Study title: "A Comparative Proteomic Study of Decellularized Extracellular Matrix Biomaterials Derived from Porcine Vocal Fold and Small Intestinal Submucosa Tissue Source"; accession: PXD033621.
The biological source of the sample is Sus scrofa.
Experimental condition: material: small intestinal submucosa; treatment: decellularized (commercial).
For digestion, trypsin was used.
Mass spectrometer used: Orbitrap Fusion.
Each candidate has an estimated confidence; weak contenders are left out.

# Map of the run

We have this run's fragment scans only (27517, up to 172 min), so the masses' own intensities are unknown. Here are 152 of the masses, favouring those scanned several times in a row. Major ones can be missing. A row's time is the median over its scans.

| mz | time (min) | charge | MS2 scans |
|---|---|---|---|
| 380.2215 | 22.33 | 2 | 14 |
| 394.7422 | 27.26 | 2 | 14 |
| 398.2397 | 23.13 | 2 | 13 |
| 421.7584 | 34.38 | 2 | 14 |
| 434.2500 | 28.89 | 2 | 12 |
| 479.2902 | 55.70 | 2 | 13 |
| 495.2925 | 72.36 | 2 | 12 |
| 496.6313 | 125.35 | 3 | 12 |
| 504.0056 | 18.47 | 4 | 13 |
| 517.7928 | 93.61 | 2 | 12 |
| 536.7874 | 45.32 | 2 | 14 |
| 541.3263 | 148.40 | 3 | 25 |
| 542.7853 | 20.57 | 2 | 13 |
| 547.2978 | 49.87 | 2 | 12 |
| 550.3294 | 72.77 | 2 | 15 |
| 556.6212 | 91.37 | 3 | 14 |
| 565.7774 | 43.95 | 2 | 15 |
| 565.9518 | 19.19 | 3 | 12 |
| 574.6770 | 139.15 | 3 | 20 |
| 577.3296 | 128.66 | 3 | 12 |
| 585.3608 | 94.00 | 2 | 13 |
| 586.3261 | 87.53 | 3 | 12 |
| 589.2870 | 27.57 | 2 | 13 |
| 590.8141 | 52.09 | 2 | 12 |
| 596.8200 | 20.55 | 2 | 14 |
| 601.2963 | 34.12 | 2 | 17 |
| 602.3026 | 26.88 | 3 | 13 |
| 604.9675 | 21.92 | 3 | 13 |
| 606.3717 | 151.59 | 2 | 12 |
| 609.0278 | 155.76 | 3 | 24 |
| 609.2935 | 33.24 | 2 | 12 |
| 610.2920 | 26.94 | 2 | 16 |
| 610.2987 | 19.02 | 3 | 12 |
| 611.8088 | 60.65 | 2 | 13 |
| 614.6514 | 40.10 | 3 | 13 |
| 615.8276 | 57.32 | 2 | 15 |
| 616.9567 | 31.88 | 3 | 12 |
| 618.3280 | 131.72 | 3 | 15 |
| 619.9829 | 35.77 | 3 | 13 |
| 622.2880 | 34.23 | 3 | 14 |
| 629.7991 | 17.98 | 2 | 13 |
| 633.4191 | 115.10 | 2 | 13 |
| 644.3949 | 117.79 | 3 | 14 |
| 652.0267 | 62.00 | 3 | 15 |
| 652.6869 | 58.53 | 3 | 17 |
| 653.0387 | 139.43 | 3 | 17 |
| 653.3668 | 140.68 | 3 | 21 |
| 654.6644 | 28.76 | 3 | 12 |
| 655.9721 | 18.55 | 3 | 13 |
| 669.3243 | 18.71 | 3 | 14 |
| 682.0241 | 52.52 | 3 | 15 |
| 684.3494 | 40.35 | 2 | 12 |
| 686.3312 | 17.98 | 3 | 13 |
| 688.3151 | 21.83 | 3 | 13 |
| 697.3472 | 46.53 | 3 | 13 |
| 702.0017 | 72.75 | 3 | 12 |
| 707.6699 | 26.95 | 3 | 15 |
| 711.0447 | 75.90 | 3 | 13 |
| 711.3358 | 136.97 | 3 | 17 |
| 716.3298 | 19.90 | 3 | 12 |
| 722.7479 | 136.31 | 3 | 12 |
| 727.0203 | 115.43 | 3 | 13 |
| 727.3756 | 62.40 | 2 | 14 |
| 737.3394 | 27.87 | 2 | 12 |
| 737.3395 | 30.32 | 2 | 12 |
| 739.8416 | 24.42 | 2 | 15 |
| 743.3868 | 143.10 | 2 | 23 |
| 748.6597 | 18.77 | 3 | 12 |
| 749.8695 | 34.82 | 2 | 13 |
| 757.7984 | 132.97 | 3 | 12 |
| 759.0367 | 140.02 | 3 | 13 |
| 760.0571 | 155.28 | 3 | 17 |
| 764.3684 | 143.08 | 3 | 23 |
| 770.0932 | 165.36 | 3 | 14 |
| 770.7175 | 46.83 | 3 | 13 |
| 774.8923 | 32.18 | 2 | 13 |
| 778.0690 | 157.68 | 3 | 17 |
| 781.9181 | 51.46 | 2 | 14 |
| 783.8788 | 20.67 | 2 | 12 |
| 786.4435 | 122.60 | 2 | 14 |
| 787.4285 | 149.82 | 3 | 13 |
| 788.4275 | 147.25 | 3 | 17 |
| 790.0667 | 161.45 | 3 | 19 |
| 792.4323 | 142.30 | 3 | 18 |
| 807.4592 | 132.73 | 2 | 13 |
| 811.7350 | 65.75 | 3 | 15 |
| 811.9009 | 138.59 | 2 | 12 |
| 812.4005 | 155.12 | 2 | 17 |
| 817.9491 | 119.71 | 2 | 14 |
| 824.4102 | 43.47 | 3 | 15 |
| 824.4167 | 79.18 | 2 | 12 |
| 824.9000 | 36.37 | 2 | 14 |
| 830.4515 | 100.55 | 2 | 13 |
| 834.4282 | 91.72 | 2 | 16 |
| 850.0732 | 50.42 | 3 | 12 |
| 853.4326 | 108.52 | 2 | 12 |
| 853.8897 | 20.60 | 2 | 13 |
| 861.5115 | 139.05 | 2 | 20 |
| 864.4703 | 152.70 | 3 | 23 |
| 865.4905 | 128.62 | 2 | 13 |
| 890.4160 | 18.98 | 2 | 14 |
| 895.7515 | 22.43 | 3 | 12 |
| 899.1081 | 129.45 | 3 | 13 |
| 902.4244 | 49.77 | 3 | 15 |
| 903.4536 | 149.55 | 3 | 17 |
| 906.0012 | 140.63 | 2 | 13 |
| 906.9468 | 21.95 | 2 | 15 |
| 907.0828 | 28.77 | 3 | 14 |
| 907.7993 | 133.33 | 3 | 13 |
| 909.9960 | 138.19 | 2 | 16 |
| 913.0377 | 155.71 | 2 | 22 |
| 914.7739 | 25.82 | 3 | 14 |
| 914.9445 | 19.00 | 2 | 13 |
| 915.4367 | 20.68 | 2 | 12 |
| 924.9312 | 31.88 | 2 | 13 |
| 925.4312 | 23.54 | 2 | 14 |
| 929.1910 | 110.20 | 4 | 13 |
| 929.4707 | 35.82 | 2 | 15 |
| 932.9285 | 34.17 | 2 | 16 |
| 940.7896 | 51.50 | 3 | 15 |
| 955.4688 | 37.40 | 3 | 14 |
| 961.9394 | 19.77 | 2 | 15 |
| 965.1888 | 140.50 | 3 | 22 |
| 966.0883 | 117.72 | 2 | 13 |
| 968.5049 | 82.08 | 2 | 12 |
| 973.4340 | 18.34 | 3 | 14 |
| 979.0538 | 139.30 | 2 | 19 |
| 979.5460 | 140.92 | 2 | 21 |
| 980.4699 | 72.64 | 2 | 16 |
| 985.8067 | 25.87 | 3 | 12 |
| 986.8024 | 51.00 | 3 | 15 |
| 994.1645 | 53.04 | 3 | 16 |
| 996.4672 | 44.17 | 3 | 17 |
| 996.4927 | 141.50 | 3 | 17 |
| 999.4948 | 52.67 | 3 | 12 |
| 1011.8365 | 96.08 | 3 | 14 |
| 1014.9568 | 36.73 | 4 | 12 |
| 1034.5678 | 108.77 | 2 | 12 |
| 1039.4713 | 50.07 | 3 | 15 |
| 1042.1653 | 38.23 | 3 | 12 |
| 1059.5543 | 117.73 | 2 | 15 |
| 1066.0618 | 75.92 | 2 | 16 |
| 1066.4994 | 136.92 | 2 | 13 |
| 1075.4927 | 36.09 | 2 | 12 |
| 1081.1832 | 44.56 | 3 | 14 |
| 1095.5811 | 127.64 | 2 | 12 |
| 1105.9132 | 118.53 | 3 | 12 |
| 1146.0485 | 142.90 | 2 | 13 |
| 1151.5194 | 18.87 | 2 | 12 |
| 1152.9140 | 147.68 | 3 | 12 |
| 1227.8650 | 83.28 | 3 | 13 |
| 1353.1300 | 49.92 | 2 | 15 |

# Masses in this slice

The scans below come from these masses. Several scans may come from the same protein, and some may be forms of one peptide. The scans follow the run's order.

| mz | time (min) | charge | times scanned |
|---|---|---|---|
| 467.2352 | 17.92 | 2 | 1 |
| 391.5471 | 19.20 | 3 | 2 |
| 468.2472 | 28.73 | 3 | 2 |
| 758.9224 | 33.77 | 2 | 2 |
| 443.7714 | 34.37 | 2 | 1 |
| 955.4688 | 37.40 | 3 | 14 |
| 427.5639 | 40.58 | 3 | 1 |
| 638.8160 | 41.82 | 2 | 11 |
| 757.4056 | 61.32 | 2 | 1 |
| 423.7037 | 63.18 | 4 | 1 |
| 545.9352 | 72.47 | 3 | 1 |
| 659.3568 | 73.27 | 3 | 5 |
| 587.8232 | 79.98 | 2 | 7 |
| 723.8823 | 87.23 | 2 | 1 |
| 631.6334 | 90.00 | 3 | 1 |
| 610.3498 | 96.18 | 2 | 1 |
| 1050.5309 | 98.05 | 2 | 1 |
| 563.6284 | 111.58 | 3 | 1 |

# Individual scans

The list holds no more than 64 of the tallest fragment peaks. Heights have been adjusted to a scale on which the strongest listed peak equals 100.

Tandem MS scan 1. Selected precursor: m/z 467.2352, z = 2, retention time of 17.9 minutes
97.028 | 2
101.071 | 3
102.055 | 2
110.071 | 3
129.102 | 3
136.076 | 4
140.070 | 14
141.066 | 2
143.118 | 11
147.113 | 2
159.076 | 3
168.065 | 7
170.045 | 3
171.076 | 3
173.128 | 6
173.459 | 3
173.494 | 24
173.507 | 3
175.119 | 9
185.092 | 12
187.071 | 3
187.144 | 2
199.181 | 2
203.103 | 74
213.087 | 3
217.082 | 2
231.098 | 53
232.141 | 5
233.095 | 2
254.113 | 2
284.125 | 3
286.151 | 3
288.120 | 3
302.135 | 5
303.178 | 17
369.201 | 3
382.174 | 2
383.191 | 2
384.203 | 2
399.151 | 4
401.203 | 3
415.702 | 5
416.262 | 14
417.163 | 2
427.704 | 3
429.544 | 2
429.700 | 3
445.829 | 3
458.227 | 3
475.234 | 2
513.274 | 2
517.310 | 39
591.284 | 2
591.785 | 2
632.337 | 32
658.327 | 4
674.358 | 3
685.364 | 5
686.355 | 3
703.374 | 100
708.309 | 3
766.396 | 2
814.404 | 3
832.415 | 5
Peptide candidates:
1. TEADTIAGR [firm]
Matched peaks:
E immonium	102.055
int(AD-CO)	159.076
y1	175.119
int(AD)	187.071
a2	203.103
b2-H2O	213.087
int(DT)	217.082
b2	231.098
y2	232.141
b3-H2O	284.125
y3-NH3	286.151
int(ADT)	288.120
b3	302.135
y3	303.178
b4-H2O	399.151
int(ADTI)	401.203
y4	416.262
b4	417.163
prec-H2O++	458.227
y5	517.310
y6	632.337
y7-H2O	685.364
y7	703.374
y8-H2O	814.404
y8	832.415

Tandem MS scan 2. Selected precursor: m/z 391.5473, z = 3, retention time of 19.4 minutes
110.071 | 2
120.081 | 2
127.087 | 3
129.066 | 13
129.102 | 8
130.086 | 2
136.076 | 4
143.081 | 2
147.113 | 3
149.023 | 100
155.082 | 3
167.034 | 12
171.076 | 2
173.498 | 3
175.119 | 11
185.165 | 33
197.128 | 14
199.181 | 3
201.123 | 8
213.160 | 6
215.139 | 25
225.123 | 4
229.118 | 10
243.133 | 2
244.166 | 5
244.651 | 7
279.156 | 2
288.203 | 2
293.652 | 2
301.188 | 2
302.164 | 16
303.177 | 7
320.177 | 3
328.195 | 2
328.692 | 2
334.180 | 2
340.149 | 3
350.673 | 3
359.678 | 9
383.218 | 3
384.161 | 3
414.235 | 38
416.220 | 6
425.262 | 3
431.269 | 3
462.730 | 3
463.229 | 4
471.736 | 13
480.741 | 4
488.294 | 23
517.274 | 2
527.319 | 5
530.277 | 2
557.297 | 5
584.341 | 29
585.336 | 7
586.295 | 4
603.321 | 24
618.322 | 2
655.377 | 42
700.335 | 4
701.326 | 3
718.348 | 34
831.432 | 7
Peptide candidates:
1. VLELEERER [firm]
Matched peaks:
y1	175.119
a2	185.165
b2	213.160
y5-H2O++	350.673
y5++	359.678
y6++	416.220
y7-H2O++	471.736
y7++	480.741
y5-H2O	700.335
y5-NH3	701.326
y5	718.348
y6	831.432

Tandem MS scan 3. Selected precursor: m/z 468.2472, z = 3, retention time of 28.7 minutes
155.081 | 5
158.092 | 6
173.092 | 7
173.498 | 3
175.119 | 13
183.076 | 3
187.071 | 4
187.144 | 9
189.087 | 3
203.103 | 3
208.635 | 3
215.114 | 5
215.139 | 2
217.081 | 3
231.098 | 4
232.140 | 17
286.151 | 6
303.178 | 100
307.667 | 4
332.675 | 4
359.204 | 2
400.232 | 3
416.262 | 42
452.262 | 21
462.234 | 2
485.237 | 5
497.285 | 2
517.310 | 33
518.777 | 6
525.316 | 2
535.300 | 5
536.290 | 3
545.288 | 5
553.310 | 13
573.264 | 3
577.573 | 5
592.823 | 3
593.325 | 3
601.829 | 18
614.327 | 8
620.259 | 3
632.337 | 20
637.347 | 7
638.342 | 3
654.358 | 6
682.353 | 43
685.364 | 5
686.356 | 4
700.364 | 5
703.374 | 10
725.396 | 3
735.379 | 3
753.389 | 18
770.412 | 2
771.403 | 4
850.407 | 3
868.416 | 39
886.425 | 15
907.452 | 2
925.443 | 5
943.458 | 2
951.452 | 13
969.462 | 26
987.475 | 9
Against scan 1, the neutral mass is about 469.26 Da heavier. The peaks in common include that scan's y1, y2, y3, y4, y5, y6 and y7. Shifted by that mass: that scan's b2 to 700.364 (b6 here), b3 to 771.403 (b7 here), b4 to 886.425 (b8 here).
Peptide candidates:
1. EALRTEADTIAGR [firm]
Matched peaks:
y1-NH3	158.092
a2	173.092
y1	175.119
b2-H2O	183.076
int(AD)	187.071
int(TI-CO)	187.144
int(DT-CO)	189.087
int(TE-CO)	203.103
y4++	208.635
y2-NH3	215.114
int(TI)	215.139
int(DT)	217.081
int(TE)	231.098
y2	232.140
y3-NH3	286.151
y3	303.178
y6-H2O++	307.667
y4	416.262
b4-H2O	452.262
b9-H2O++	485.237
y5	517.310
y10++	545.288
b5-H2O	553.310
y11-H2O++	592.823
y11-H2O++ isotope	593.325
y11++	601.829
y6-H2O	614.327
y6	632.337
y12++	637.347
b6-H2O	682.353
y7-H2O	685.364
b6	700.364
y7	703.374
b7-H2O	753.389
b7	771.403
b8-H2O	868.416
b8	886.425
b9-H2O	969.462
b9	987.475

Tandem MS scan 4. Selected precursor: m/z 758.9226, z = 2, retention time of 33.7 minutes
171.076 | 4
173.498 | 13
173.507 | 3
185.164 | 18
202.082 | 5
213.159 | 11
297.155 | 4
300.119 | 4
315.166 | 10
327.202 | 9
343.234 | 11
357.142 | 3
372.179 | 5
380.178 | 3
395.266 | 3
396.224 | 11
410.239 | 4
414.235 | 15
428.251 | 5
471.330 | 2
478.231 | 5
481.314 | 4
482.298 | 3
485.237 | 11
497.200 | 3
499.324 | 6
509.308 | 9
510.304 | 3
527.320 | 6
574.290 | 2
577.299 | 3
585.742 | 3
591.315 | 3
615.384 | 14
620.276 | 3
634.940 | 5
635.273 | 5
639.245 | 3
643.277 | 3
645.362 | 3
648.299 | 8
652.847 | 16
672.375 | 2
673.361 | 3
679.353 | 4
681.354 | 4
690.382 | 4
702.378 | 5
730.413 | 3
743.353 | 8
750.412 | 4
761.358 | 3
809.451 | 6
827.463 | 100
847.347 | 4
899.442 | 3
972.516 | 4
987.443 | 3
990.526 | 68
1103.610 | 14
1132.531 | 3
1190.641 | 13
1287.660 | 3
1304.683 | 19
Peptide candidates:
1. LVNSLYPDGSKPVK [firm]
Matched peaks:
a2	185.164
int(NS)	202.082
b2	213.159
int(NSL-H2O)	297.155
int(NSL)	315.166
b3	327.202
y3	343.234
int(PDGS)	357.142
b4-H2O	396.224
b4	414.235
y4	471.330
int(NSLY)	478.231
int(PDGSK)	485.237
a5	499.324
b5-H2O	509.308
b5	527.320
y6	615.384
y12++	652.847
b6-H2O	672.375
b6-NH3	673.361
b6	690.382
y13++	702.378
y7	730.413
prec-NH3++	750.412
y8-H2O	809.451
y8	827.463
y9-H2O	972.516
y9	990.526
y10	1103.610
y11	1190.641
y12-NH3	1287.660
y12	1304.683

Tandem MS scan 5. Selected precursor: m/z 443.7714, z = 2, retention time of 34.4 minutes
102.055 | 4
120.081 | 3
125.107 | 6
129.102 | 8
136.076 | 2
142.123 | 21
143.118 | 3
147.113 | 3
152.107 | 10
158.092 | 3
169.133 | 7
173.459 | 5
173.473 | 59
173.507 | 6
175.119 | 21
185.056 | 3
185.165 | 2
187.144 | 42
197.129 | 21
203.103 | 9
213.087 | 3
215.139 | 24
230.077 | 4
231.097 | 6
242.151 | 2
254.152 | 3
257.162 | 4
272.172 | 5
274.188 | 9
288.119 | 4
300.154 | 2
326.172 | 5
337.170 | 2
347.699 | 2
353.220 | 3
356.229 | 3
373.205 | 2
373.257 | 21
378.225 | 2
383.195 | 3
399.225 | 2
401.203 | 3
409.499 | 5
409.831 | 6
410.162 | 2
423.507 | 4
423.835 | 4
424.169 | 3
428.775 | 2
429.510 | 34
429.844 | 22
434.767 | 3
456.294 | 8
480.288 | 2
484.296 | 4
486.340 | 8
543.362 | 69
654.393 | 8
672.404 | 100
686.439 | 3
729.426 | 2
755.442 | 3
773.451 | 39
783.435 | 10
Peptide candidates:
1. LTEGIVVR [firm]
Matched peaks:
E immonium	102.055
y1-NH3	158.092
y1	175.119
a2	187.144
b2-H2O	197.129
int(TE-CO)	203.103
int(TE-H2O)	213.087
b2	215.139
int(TE)	231.097
y2-NH3	257.162
y2	274.188
int(TEG)	288.119
int(EGI)	300.154
b3-H2O	326.172
y3-NH3	356.229
a4	373.205
y3	373.257
y7-H2O++	378.225
b4-H2O	383.195
int(EGIV)	399.225
b4	401.203
prec-H2O++	434.767
y4	486.340
y5	543.362
y6-H2O	654.393
y6	672.404
y7-H2O	755.442
y7	773.451

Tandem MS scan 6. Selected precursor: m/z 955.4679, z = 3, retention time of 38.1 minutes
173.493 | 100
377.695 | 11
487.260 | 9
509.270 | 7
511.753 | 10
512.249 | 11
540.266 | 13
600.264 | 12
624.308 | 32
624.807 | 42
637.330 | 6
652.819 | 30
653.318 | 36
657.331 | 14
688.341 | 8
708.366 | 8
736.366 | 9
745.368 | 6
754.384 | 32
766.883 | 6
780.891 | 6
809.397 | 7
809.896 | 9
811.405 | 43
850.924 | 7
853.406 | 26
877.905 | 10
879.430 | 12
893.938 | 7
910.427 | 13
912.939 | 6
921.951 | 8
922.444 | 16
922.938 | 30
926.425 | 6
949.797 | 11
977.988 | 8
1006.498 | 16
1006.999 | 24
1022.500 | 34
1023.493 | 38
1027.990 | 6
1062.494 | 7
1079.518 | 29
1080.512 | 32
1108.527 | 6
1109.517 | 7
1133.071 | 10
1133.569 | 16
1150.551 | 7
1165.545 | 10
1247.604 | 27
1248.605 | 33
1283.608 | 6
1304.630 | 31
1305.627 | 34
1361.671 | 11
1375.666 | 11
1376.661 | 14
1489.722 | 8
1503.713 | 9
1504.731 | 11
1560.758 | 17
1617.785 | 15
Peptide candidates: no reliable match

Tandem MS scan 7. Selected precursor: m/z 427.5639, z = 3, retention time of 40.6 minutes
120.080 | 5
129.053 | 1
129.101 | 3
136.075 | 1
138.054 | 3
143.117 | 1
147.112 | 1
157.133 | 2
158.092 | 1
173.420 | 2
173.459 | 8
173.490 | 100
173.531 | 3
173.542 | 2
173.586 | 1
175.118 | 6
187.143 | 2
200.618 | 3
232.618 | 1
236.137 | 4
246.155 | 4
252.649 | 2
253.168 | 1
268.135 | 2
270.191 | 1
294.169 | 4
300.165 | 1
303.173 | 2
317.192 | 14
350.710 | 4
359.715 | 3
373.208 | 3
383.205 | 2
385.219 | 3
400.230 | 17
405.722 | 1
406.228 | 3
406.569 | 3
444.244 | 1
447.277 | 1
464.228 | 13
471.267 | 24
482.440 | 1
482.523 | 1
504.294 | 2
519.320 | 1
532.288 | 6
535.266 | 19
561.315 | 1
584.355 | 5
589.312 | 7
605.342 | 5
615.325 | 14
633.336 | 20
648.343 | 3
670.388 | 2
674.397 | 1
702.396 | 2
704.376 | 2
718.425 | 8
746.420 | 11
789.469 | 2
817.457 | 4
Peptide candidates:
1. LRDFTLAM[Oxidation]AAR [firm]
Matched peaks:
F immonium	120.080
y1-NH3	158.092
y1	175.118
y4-CH4SO++	200.618
y4++	232.618
y5-CH4SO++	236.137
y2	246.155
b2-NH3	253.168
y5++	268.135
b2	270.191
y3-NH3	300.165
y3	317.192
b3	385.219
b7-H2O++	400.230
prec-CH4SO+++	406.228
y4	464.228
y5-CH4SO	471.267
a4	504.294
b4	532.288
y5	535.266
y6-CH4SO	584.355
a5	605.342
b5-H2O	615.325
b5	633.336
y6	648.343
a6	718.425
b6	746.420
b7	817.457

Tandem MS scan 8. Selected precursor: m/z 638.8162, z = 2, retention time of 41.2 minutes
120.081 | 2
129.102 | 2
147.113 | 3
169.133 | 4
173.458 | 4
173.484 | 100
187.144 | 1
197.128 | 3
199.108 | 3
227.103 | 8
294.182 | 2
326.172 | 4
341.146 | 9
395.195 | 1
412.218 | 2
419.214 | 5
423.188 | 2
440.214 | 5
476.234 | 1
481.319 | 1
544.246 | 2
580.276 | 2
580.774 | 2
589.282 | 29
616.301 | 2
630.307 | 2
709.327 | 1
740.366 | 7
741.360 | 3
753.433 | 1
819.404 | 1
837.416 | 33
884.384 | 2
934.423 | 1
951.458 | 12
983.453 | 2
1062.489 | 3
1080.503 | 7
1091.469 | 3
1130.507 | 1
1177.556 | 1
Peptide candidates:
1. VPENPP[Oxidation]SM[Oxidation]VFK [fair]
Matched peaks:
F immonium	120.081
y1-H2O	129.102
y1	147.113
a2	169.133
b2	197.128
int(PE-CO)	199.108
int(PE)	227.103
y2	294.182
b3	326.172
int(PEN)	341.146
a4	412.218
y7++	419.214
b4-NH3	423.188
b4	440.214
y8++	476.234
int(PP[Oxidation]SM[Oxidation]V)	544.246
y10-H2O++	580.276
y10-NH3++	580.774
y10++	589.282
prec-NH3++	630.307
y6	740.366
y7-H2O	819.404
y7	837.416
b8	884.384
y8	951.458
b9	983.453
y9-H2O	1062.489
y9	1080.503
y10	1177.556

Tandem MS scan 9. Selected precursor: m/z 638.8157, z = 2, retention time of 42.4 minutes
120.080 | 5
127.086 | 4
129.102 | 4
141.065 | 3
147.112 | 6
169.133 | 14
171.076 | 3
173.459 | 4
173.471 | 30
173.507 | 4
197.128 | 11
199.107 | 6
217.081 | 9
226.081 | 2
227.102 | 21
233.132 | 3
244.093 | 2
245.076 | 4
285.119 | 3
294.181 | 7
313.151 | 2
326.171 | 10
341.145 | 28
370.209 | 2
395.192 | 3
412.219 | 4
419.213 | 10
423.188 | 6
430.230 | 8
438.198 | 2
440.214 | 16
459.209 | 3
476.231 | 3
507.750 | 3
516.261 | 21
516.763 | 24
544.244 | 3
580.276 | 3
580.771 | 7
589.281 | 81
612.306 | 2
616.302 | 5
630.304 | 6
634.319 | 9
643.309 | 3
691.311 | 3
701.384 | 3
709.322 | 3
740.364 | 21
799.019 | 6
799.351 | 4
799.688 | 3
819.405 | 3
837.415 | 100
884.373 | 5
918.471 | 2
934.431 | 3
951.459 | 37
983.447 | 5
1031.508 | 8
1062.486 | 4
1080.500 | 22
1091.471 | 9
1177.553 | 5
Peptide candidates:
1. VPENPPSM[Dioxidation]VFK [good]
Matched peaks:
F immonium	120.080
y1-H2O	129.102
y1	147.112
a2	169.133
b2	197.128
int(PE-CO)	199.107
int(EN-H2O)	226.081
int(PE)	227.102
int(EN)	244.093
y2	294.181
y5-H2O++	313.151
b3	326.171
int(PEN)	341.145
a4	412.219
y7++	419.213
b4-NH3	423.188
int(PENP)	438.198
b4	440.214
y8++	476.231
int(PPSM[Dioxidation]V)	544.244
y10-H2O++	580.276
y10-NH3++	580.771
y10++	589.281
b6-H2O	616.302
prec-NH3++	630.304
b6	634.319
y5	643.309
int(PPSM[Dioxidation]VF)	691.311
y6	740.364
y7-H2O	819.405
y7	837.415
b8	884.373
y8-NH3	934.431
y8	951.459
b9	983.447
y9-H2O	1062.486
y9	1080.500
y10	1177.553

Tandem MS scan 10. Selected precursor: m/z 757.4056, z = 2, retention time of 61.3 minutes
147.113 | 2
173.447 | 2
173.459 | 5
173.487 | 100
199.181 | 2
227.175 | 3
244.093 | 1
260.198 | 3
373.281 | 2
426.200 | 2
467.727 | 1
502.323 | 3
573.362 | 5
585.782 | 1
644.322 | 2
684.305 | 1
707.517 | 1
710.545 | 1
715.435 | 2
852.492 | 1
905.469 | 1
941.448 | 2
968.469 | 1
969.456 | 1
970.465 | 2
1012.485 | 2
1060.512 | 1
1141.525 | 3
Peptide candidates:
1. ILVQGC[Trioxidation]HAAAELIK [good]
Matched peaks:
y1	147.113
a2	199.181
b2	227.175
y2	260.198
y3	373.281
y4	502.323
y5	573.362
y11-H2O++	585.782
y12++	644.322
y7	715.435
y8	852.492
b9	941.448
b10	1012.485
y10	1060.512
b11	1141.525

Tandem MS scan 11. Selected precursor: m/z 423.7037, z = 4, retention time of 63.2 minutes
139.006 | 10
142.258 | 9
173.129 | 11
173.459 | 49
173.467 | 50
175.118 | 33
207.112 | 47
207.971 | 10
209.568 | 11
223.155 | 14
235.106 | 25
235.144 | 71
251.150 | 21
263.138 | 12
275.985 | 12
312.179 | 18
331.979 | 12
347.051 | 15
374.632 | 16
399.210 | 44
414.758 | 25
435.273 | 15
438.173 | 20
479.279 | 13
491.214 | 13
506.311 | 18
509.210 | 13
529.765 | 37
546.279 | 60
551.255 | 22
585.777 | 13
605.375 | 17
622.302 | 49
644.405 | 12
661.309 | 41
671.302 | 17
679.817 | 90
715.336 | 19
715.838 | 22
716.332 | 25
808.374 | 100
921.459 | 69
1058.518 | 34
Peptide candidates:
1. VYAN[Deamidated]GQHLFDFSHR [good]
Matched peaks:
y1	175.118
int(YA-CO)	207.112
int(HL-CO)	223.155
int(YA)	235.106
a2	235.144
int(HL)	251.150
b2	263.138
y2	312.179
y3	399.210
int(N[Deamidated]GQH)	438.173
y8++	529.765
y4	546.279
y10++	622.302
y5	661.309
y11-NH3++	671.302
y11++	679.817
y12++	715.336
y12++ isotope	715.838
y6	808.374
y7	921.459
y8	1058.518

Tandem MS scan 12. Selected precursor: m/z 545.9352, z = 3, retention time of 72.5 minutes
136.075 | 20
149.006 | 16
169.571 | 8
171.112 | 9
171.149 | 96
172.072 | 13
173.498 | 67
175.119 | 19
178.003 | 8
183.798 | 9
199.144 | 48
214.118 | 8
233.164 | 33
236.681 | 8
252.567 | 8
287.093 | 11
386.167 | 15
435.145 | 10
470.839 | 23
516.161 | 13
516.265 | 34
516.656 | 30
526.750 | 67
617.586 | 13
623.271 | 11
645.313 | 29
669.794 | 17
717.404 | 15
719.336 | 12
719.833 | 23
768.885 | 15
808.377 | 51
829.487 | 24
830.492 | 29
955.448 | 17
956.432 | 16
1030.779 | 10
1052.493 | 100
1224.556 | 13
Peptide candidates:
1. VVVNGDPFYEFGHR [firm]
Matched peaks:
Y immonium	136.075
a2	171.149
int(NG)	172.072
y1	175.119
b2	199.144
int(VN)	214.118
int(VNGD)	386.167
y4	516.265
y8++	526.750
y5	645.313
y11++	669.794
y12++	719.336
y6	808.377
y7	955.448
y8	1052.493
y10	1224.556

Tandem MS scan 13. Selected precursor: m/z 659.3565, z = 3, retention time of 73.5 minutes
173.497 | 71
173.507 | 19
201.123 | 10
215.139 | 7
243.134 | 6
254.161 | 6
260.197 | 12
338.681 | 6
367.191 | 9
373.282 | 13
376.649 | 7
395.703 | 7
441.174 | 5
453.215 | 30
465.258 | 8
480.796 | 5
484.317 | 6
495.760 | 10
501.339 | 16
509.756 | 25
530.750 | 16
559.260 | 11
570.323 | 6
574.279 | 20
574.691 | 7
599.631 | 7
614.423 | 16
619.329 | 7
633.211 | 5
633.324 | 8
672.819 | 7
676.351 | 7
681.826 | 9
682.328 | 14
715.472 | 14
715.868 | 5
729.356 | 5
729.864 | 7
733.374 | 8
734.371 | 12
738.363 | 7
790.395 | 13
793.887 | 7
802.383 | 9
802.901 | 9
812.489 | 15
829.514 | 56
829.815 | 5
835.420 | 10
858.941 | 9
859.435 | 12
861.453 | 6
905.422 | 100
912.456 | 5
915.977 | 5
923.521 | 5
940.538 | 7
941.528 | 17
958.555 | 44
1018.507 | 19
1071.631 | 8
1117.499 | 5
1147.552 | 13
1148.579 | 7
Peptide candidates:
1. RPPGGPGGGGDLENTLQLIK [firm]
Matched peaks:
int(TL)	215.139
int(LE)	243.134
b2	254.161
y2	260.197
b8++	338.681
b9++	367.191
y3	373.282
b10++	395.703
int(PGGGGD)	441.174
b11++	453.215
b5	465.258
y4-NH3	484.317
y4	501.339
b12++	509.756
b13++	574.279
y5	614.423
b7	619.329
b15-H2O++	672.819
b8	676.351
b15++	681.826
b15++ isotope	682.328
y6	715.472
b16-H2O++	729.356
b16-H2O++ isotope	729.864
b9	733.374
b16++	738.363
b10	790.395
b17-NH3++	793.887
y7-NH3	812.489
y7	829.514
b18++	858.941
b18++ isotope	859.435
b11	905.422
y8-H2O	940.538
y8-NH3	941.528
y8	958.555
b12	1018.507
y9	1071.631
b13	1147.552

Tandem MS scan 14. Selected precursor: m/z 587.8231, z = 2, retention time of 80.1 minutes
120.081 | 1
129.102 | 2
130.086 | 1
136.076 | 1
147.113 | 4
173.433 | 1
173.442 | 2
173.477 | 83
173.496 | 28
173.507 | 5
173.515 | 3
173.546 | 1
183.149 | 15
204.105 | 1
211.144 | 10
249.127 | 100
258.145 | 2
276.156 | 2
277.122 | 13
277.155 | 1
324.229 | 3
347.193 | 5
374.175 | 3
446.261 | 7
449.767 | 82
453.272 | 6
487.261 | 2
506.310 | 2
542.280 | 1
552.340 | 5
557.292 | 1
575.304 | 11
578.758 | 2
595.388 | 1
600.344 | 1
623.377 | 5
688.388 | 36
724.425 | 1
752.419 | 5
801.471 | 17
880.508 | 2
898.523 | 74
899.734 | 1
Peptide candidates:
1. M[Dioxidation]LPLLEVAEK [good]
Matched peaks:
y1-H2O	129.102
y1-NH3	130.086
y1	147.113
int(LP-CO)	183.149
int(LP)	211.144
a2	249.127
y2-H2O	258.145
y2	276.156
b2	277.122
int(LPL)	324.229
y3	347.193
b3	374.175
y4	446.261
y8++	449.767
int(PLLE)	453.272
b4	487.261
y9++	506.310
int(PLLEV)	552.340
y5-H2O	557.292
y5	575.304
b5	600.344
int(PLLEVA)	623.377
y6	688.388
y7	801.471
y8-H2O	880.508
y8	898.523

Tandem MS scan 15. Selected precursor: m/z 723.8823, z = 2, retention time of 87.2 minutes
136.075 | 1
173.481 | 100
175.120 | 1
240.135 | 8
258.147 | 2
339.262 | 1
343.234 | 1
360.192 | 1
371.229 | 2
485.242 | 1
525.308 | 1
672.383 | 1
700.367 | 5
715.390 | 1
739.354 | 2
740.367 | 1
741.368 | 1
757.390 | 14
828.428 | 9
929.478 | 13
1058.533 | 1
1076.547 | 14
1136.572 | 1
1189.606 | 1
Peptide candidates:
1. GSLLFTAGPLEEGR [firm]
Matched peaks:
y1	175.120
b3-H2O	240.135
b3	258.147
a4	343.234
b4	371.229
b7-H2O	672.383
y6	700.367
y7-NH3	740.367
y7	757.390
y8	828.428
y9	929.478
y10-H2O	1058.533
y10	1076.547

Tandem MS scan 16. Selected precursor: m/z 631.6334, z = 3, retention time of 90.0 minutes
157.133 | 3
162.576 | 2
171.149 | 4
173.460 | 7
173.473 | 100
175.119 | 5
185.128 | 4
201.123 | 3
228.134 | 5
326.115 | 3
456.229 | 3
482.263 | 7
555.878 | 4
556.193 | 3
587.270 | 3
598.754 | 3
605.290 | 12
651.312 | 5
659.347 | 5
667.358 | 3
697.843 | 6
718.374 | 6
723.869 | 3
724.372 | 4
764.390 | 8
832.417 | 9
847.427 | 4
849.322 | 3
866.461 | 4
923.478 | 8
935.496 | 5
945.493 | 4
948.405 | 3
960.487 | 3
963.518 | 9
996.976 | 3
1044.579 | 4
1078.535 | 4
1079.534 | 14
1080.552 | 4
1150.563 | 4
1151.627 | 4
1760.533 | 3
Peptide candidates:
1. IDDDADGFVINLGQGTDK [good]
Matched peaks:
a2	201.123
y6-H2O	587.270
y6	605.290
y7	718.374
y8	832.417
b8	849.322
y9	945.493
b9	948.405
y10	1044.579

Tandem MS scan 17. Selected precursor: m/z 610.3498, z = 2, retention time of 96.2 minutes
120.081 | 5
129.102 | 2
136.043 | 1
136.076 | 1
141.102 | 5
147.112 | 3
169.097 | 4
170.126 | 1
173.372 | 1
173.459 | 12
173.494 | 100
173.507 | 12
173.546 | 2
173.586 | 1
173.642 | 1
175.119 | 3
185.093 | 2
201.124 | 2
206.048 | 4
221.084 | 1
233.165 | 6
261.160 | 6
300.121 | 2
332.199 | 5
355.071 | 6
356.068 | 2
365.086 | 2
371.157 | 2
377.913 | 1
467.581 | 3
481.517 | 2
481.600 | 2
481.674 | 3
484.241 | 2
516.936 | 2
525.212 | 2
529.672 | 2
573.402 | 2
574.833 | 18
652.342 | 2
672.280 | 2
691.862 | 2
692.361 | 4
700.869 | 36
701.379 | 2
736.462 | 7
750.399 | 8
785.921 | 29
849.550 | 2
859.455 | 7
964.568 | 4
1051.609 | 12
Peptide candidates:
1. APSDLYSIILK [firm]
Matched peaks:
y1-H2O	129.102
Y immonium	136.076
a2	141.102
y1	147.112
b2	169.097
b4	371.157
b5	484.241
y5	573.402
y10++	574.833
y6	736.462
y7	849.550
y8	964.568
y9	1051.609

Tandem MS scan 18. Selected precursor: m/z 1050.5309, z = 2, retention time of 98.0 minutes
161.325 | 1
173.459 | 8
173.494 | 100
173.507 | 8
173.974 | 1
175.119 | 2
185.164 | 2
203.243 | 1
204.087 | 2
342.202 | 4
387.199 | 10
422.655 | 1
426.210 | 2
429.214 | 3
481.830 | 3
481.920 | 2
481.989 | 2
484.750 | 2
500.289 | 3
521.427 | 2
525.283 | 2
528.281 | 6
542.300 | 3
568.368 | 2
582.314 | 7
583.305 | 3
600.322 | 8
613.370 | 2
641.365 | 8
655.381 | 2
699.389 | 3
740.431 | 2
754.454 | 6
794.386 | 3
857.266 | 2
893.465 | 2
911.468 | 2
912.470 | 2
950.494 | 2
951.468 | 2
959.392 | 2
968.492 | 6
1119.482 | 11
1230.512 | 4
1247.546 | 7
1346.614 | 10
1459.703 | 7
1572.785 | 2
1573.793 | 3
Peptide candidates:
1. LVEWIIVQC[Trioxidation]GPDVGRPDR [good]
Matched peaks:
y1	175.119
a2	185.164
b3	342.202
y3	387.199
int(GRPD)	426.210
int(EWI)	429.214
y9++	484.750
a4	500.289
y4-H2O	525.283
b4	528.281
int(EWII)	542.300
y5-H2O	582.314
y5	600.322
a5	613.370
b5	641.365
y6	699.389
b6	754.454
y8-H2O	893.465
y8	911.468
y9-H2O	950.494
y9-NH3	951.468
y9	968.492
y10	1119.482
y11-NH3	1230.512
y11	1247.546
y12	1346.614
y13	1459.703
y14	1572.785
y14 isotope	1573.793

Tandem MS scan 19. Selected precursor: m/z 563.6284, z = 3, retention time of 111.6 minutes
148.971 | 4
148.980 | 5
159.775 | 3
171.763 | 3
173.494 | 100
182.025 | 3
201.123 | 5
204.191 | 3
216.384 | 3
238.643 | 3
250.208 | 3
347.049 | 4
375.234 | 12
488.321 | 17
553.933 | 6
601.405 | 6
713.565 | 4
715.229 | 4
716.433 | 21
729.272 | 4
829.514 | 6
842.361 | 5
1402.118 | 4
Peptide candidates:
1. GAGTDEDTLIDIIVTR [good]
Matched peaks:
y3	375.234
y4	488.321
y5	601.405
y6	716.433
b8-H2O	729.272
y7	829.514
b9-H2O	842.361

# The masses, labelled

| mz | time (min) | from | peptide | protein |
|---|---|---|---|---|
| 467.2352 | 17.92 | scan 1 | TEADTIAGR | OLFML3 |
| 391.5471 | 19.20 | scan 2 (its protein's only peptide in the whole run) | VLELEERER | JAKMIP1 (rests on one peptide) |
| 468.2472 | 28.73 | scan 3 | EALRTEADTIAGR | OLFML3 |
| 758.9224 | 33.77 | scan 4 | LVNSLYPDGSKPVK | TAGLN |
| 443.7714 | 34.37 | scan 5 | LTEGIVVR | LGALS4 |
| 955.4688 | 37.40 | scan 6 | unassigned | - |
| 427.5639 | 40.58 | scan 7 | LRDFTLAM[Oxidation]AAR | OLFML3 |
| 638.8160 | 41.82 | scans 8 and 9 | VPENPPSM[Dioxidation]VFK | TAGLN |
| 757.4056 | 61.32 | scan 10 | ILVQGC[Trioxidation]HAAAELIK | Beta-2-syntrophin (A0A8D1PL56) |
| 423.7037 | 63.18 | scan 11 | VYAN[Deamidated]GQHLFDFSHR | LGALS4 |
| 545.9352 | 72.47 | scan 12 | VVVNGDPFYEFGHR | LGALS4 |
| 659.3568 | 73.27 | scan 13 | RPPGGPGGGGDLENTLQLIK | OLFML3 |
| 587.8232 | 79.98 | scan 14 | M[Dioxidation]LPLLEVAEK | OLFML3 |
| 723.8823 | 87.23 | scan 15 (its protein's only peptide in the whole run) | GSLLFTAGPLEEGR | BLVRA (rests on one peptide) |
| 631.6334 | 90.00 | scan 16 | IDDDADGFVINLGQGTDK | Galectin (A0A8D0V5S6) |
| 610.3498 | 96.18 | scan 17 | APSDLYSIILK | CAPN1 |
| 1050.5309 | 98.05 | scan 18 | LVEWIIVQC[Trioxidation]GPDVGRPDR | TAGLN |
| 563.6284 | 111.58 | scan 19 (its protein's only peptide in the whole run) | GAGTDEDTLIDIIVTR | ANXA13 (rests on one peptide) |

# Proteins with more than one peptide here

- Scans 1, 3, 7, 13 and 14: 5 peptides of Olfactomedin like 3 (OLFML3, H6UWK6). These scans cover residues 62-71, 74-86, 187-197 and 225-244 of its 407 residues.
- Scans 4, 9 and 18: 3 peptides of Transgelin (TAGLN, A0A8D0K2G7). These scans cover residues 68-85 and 103-127 of its 239 residues. Scan 8 may belong here too.
- Scans 5, 11 and 12: 3 peptides of Galectin-4 (LGALS4, Q29058). These scans cover residues 114-127, 241-248 and 287-300 of its 323 residues.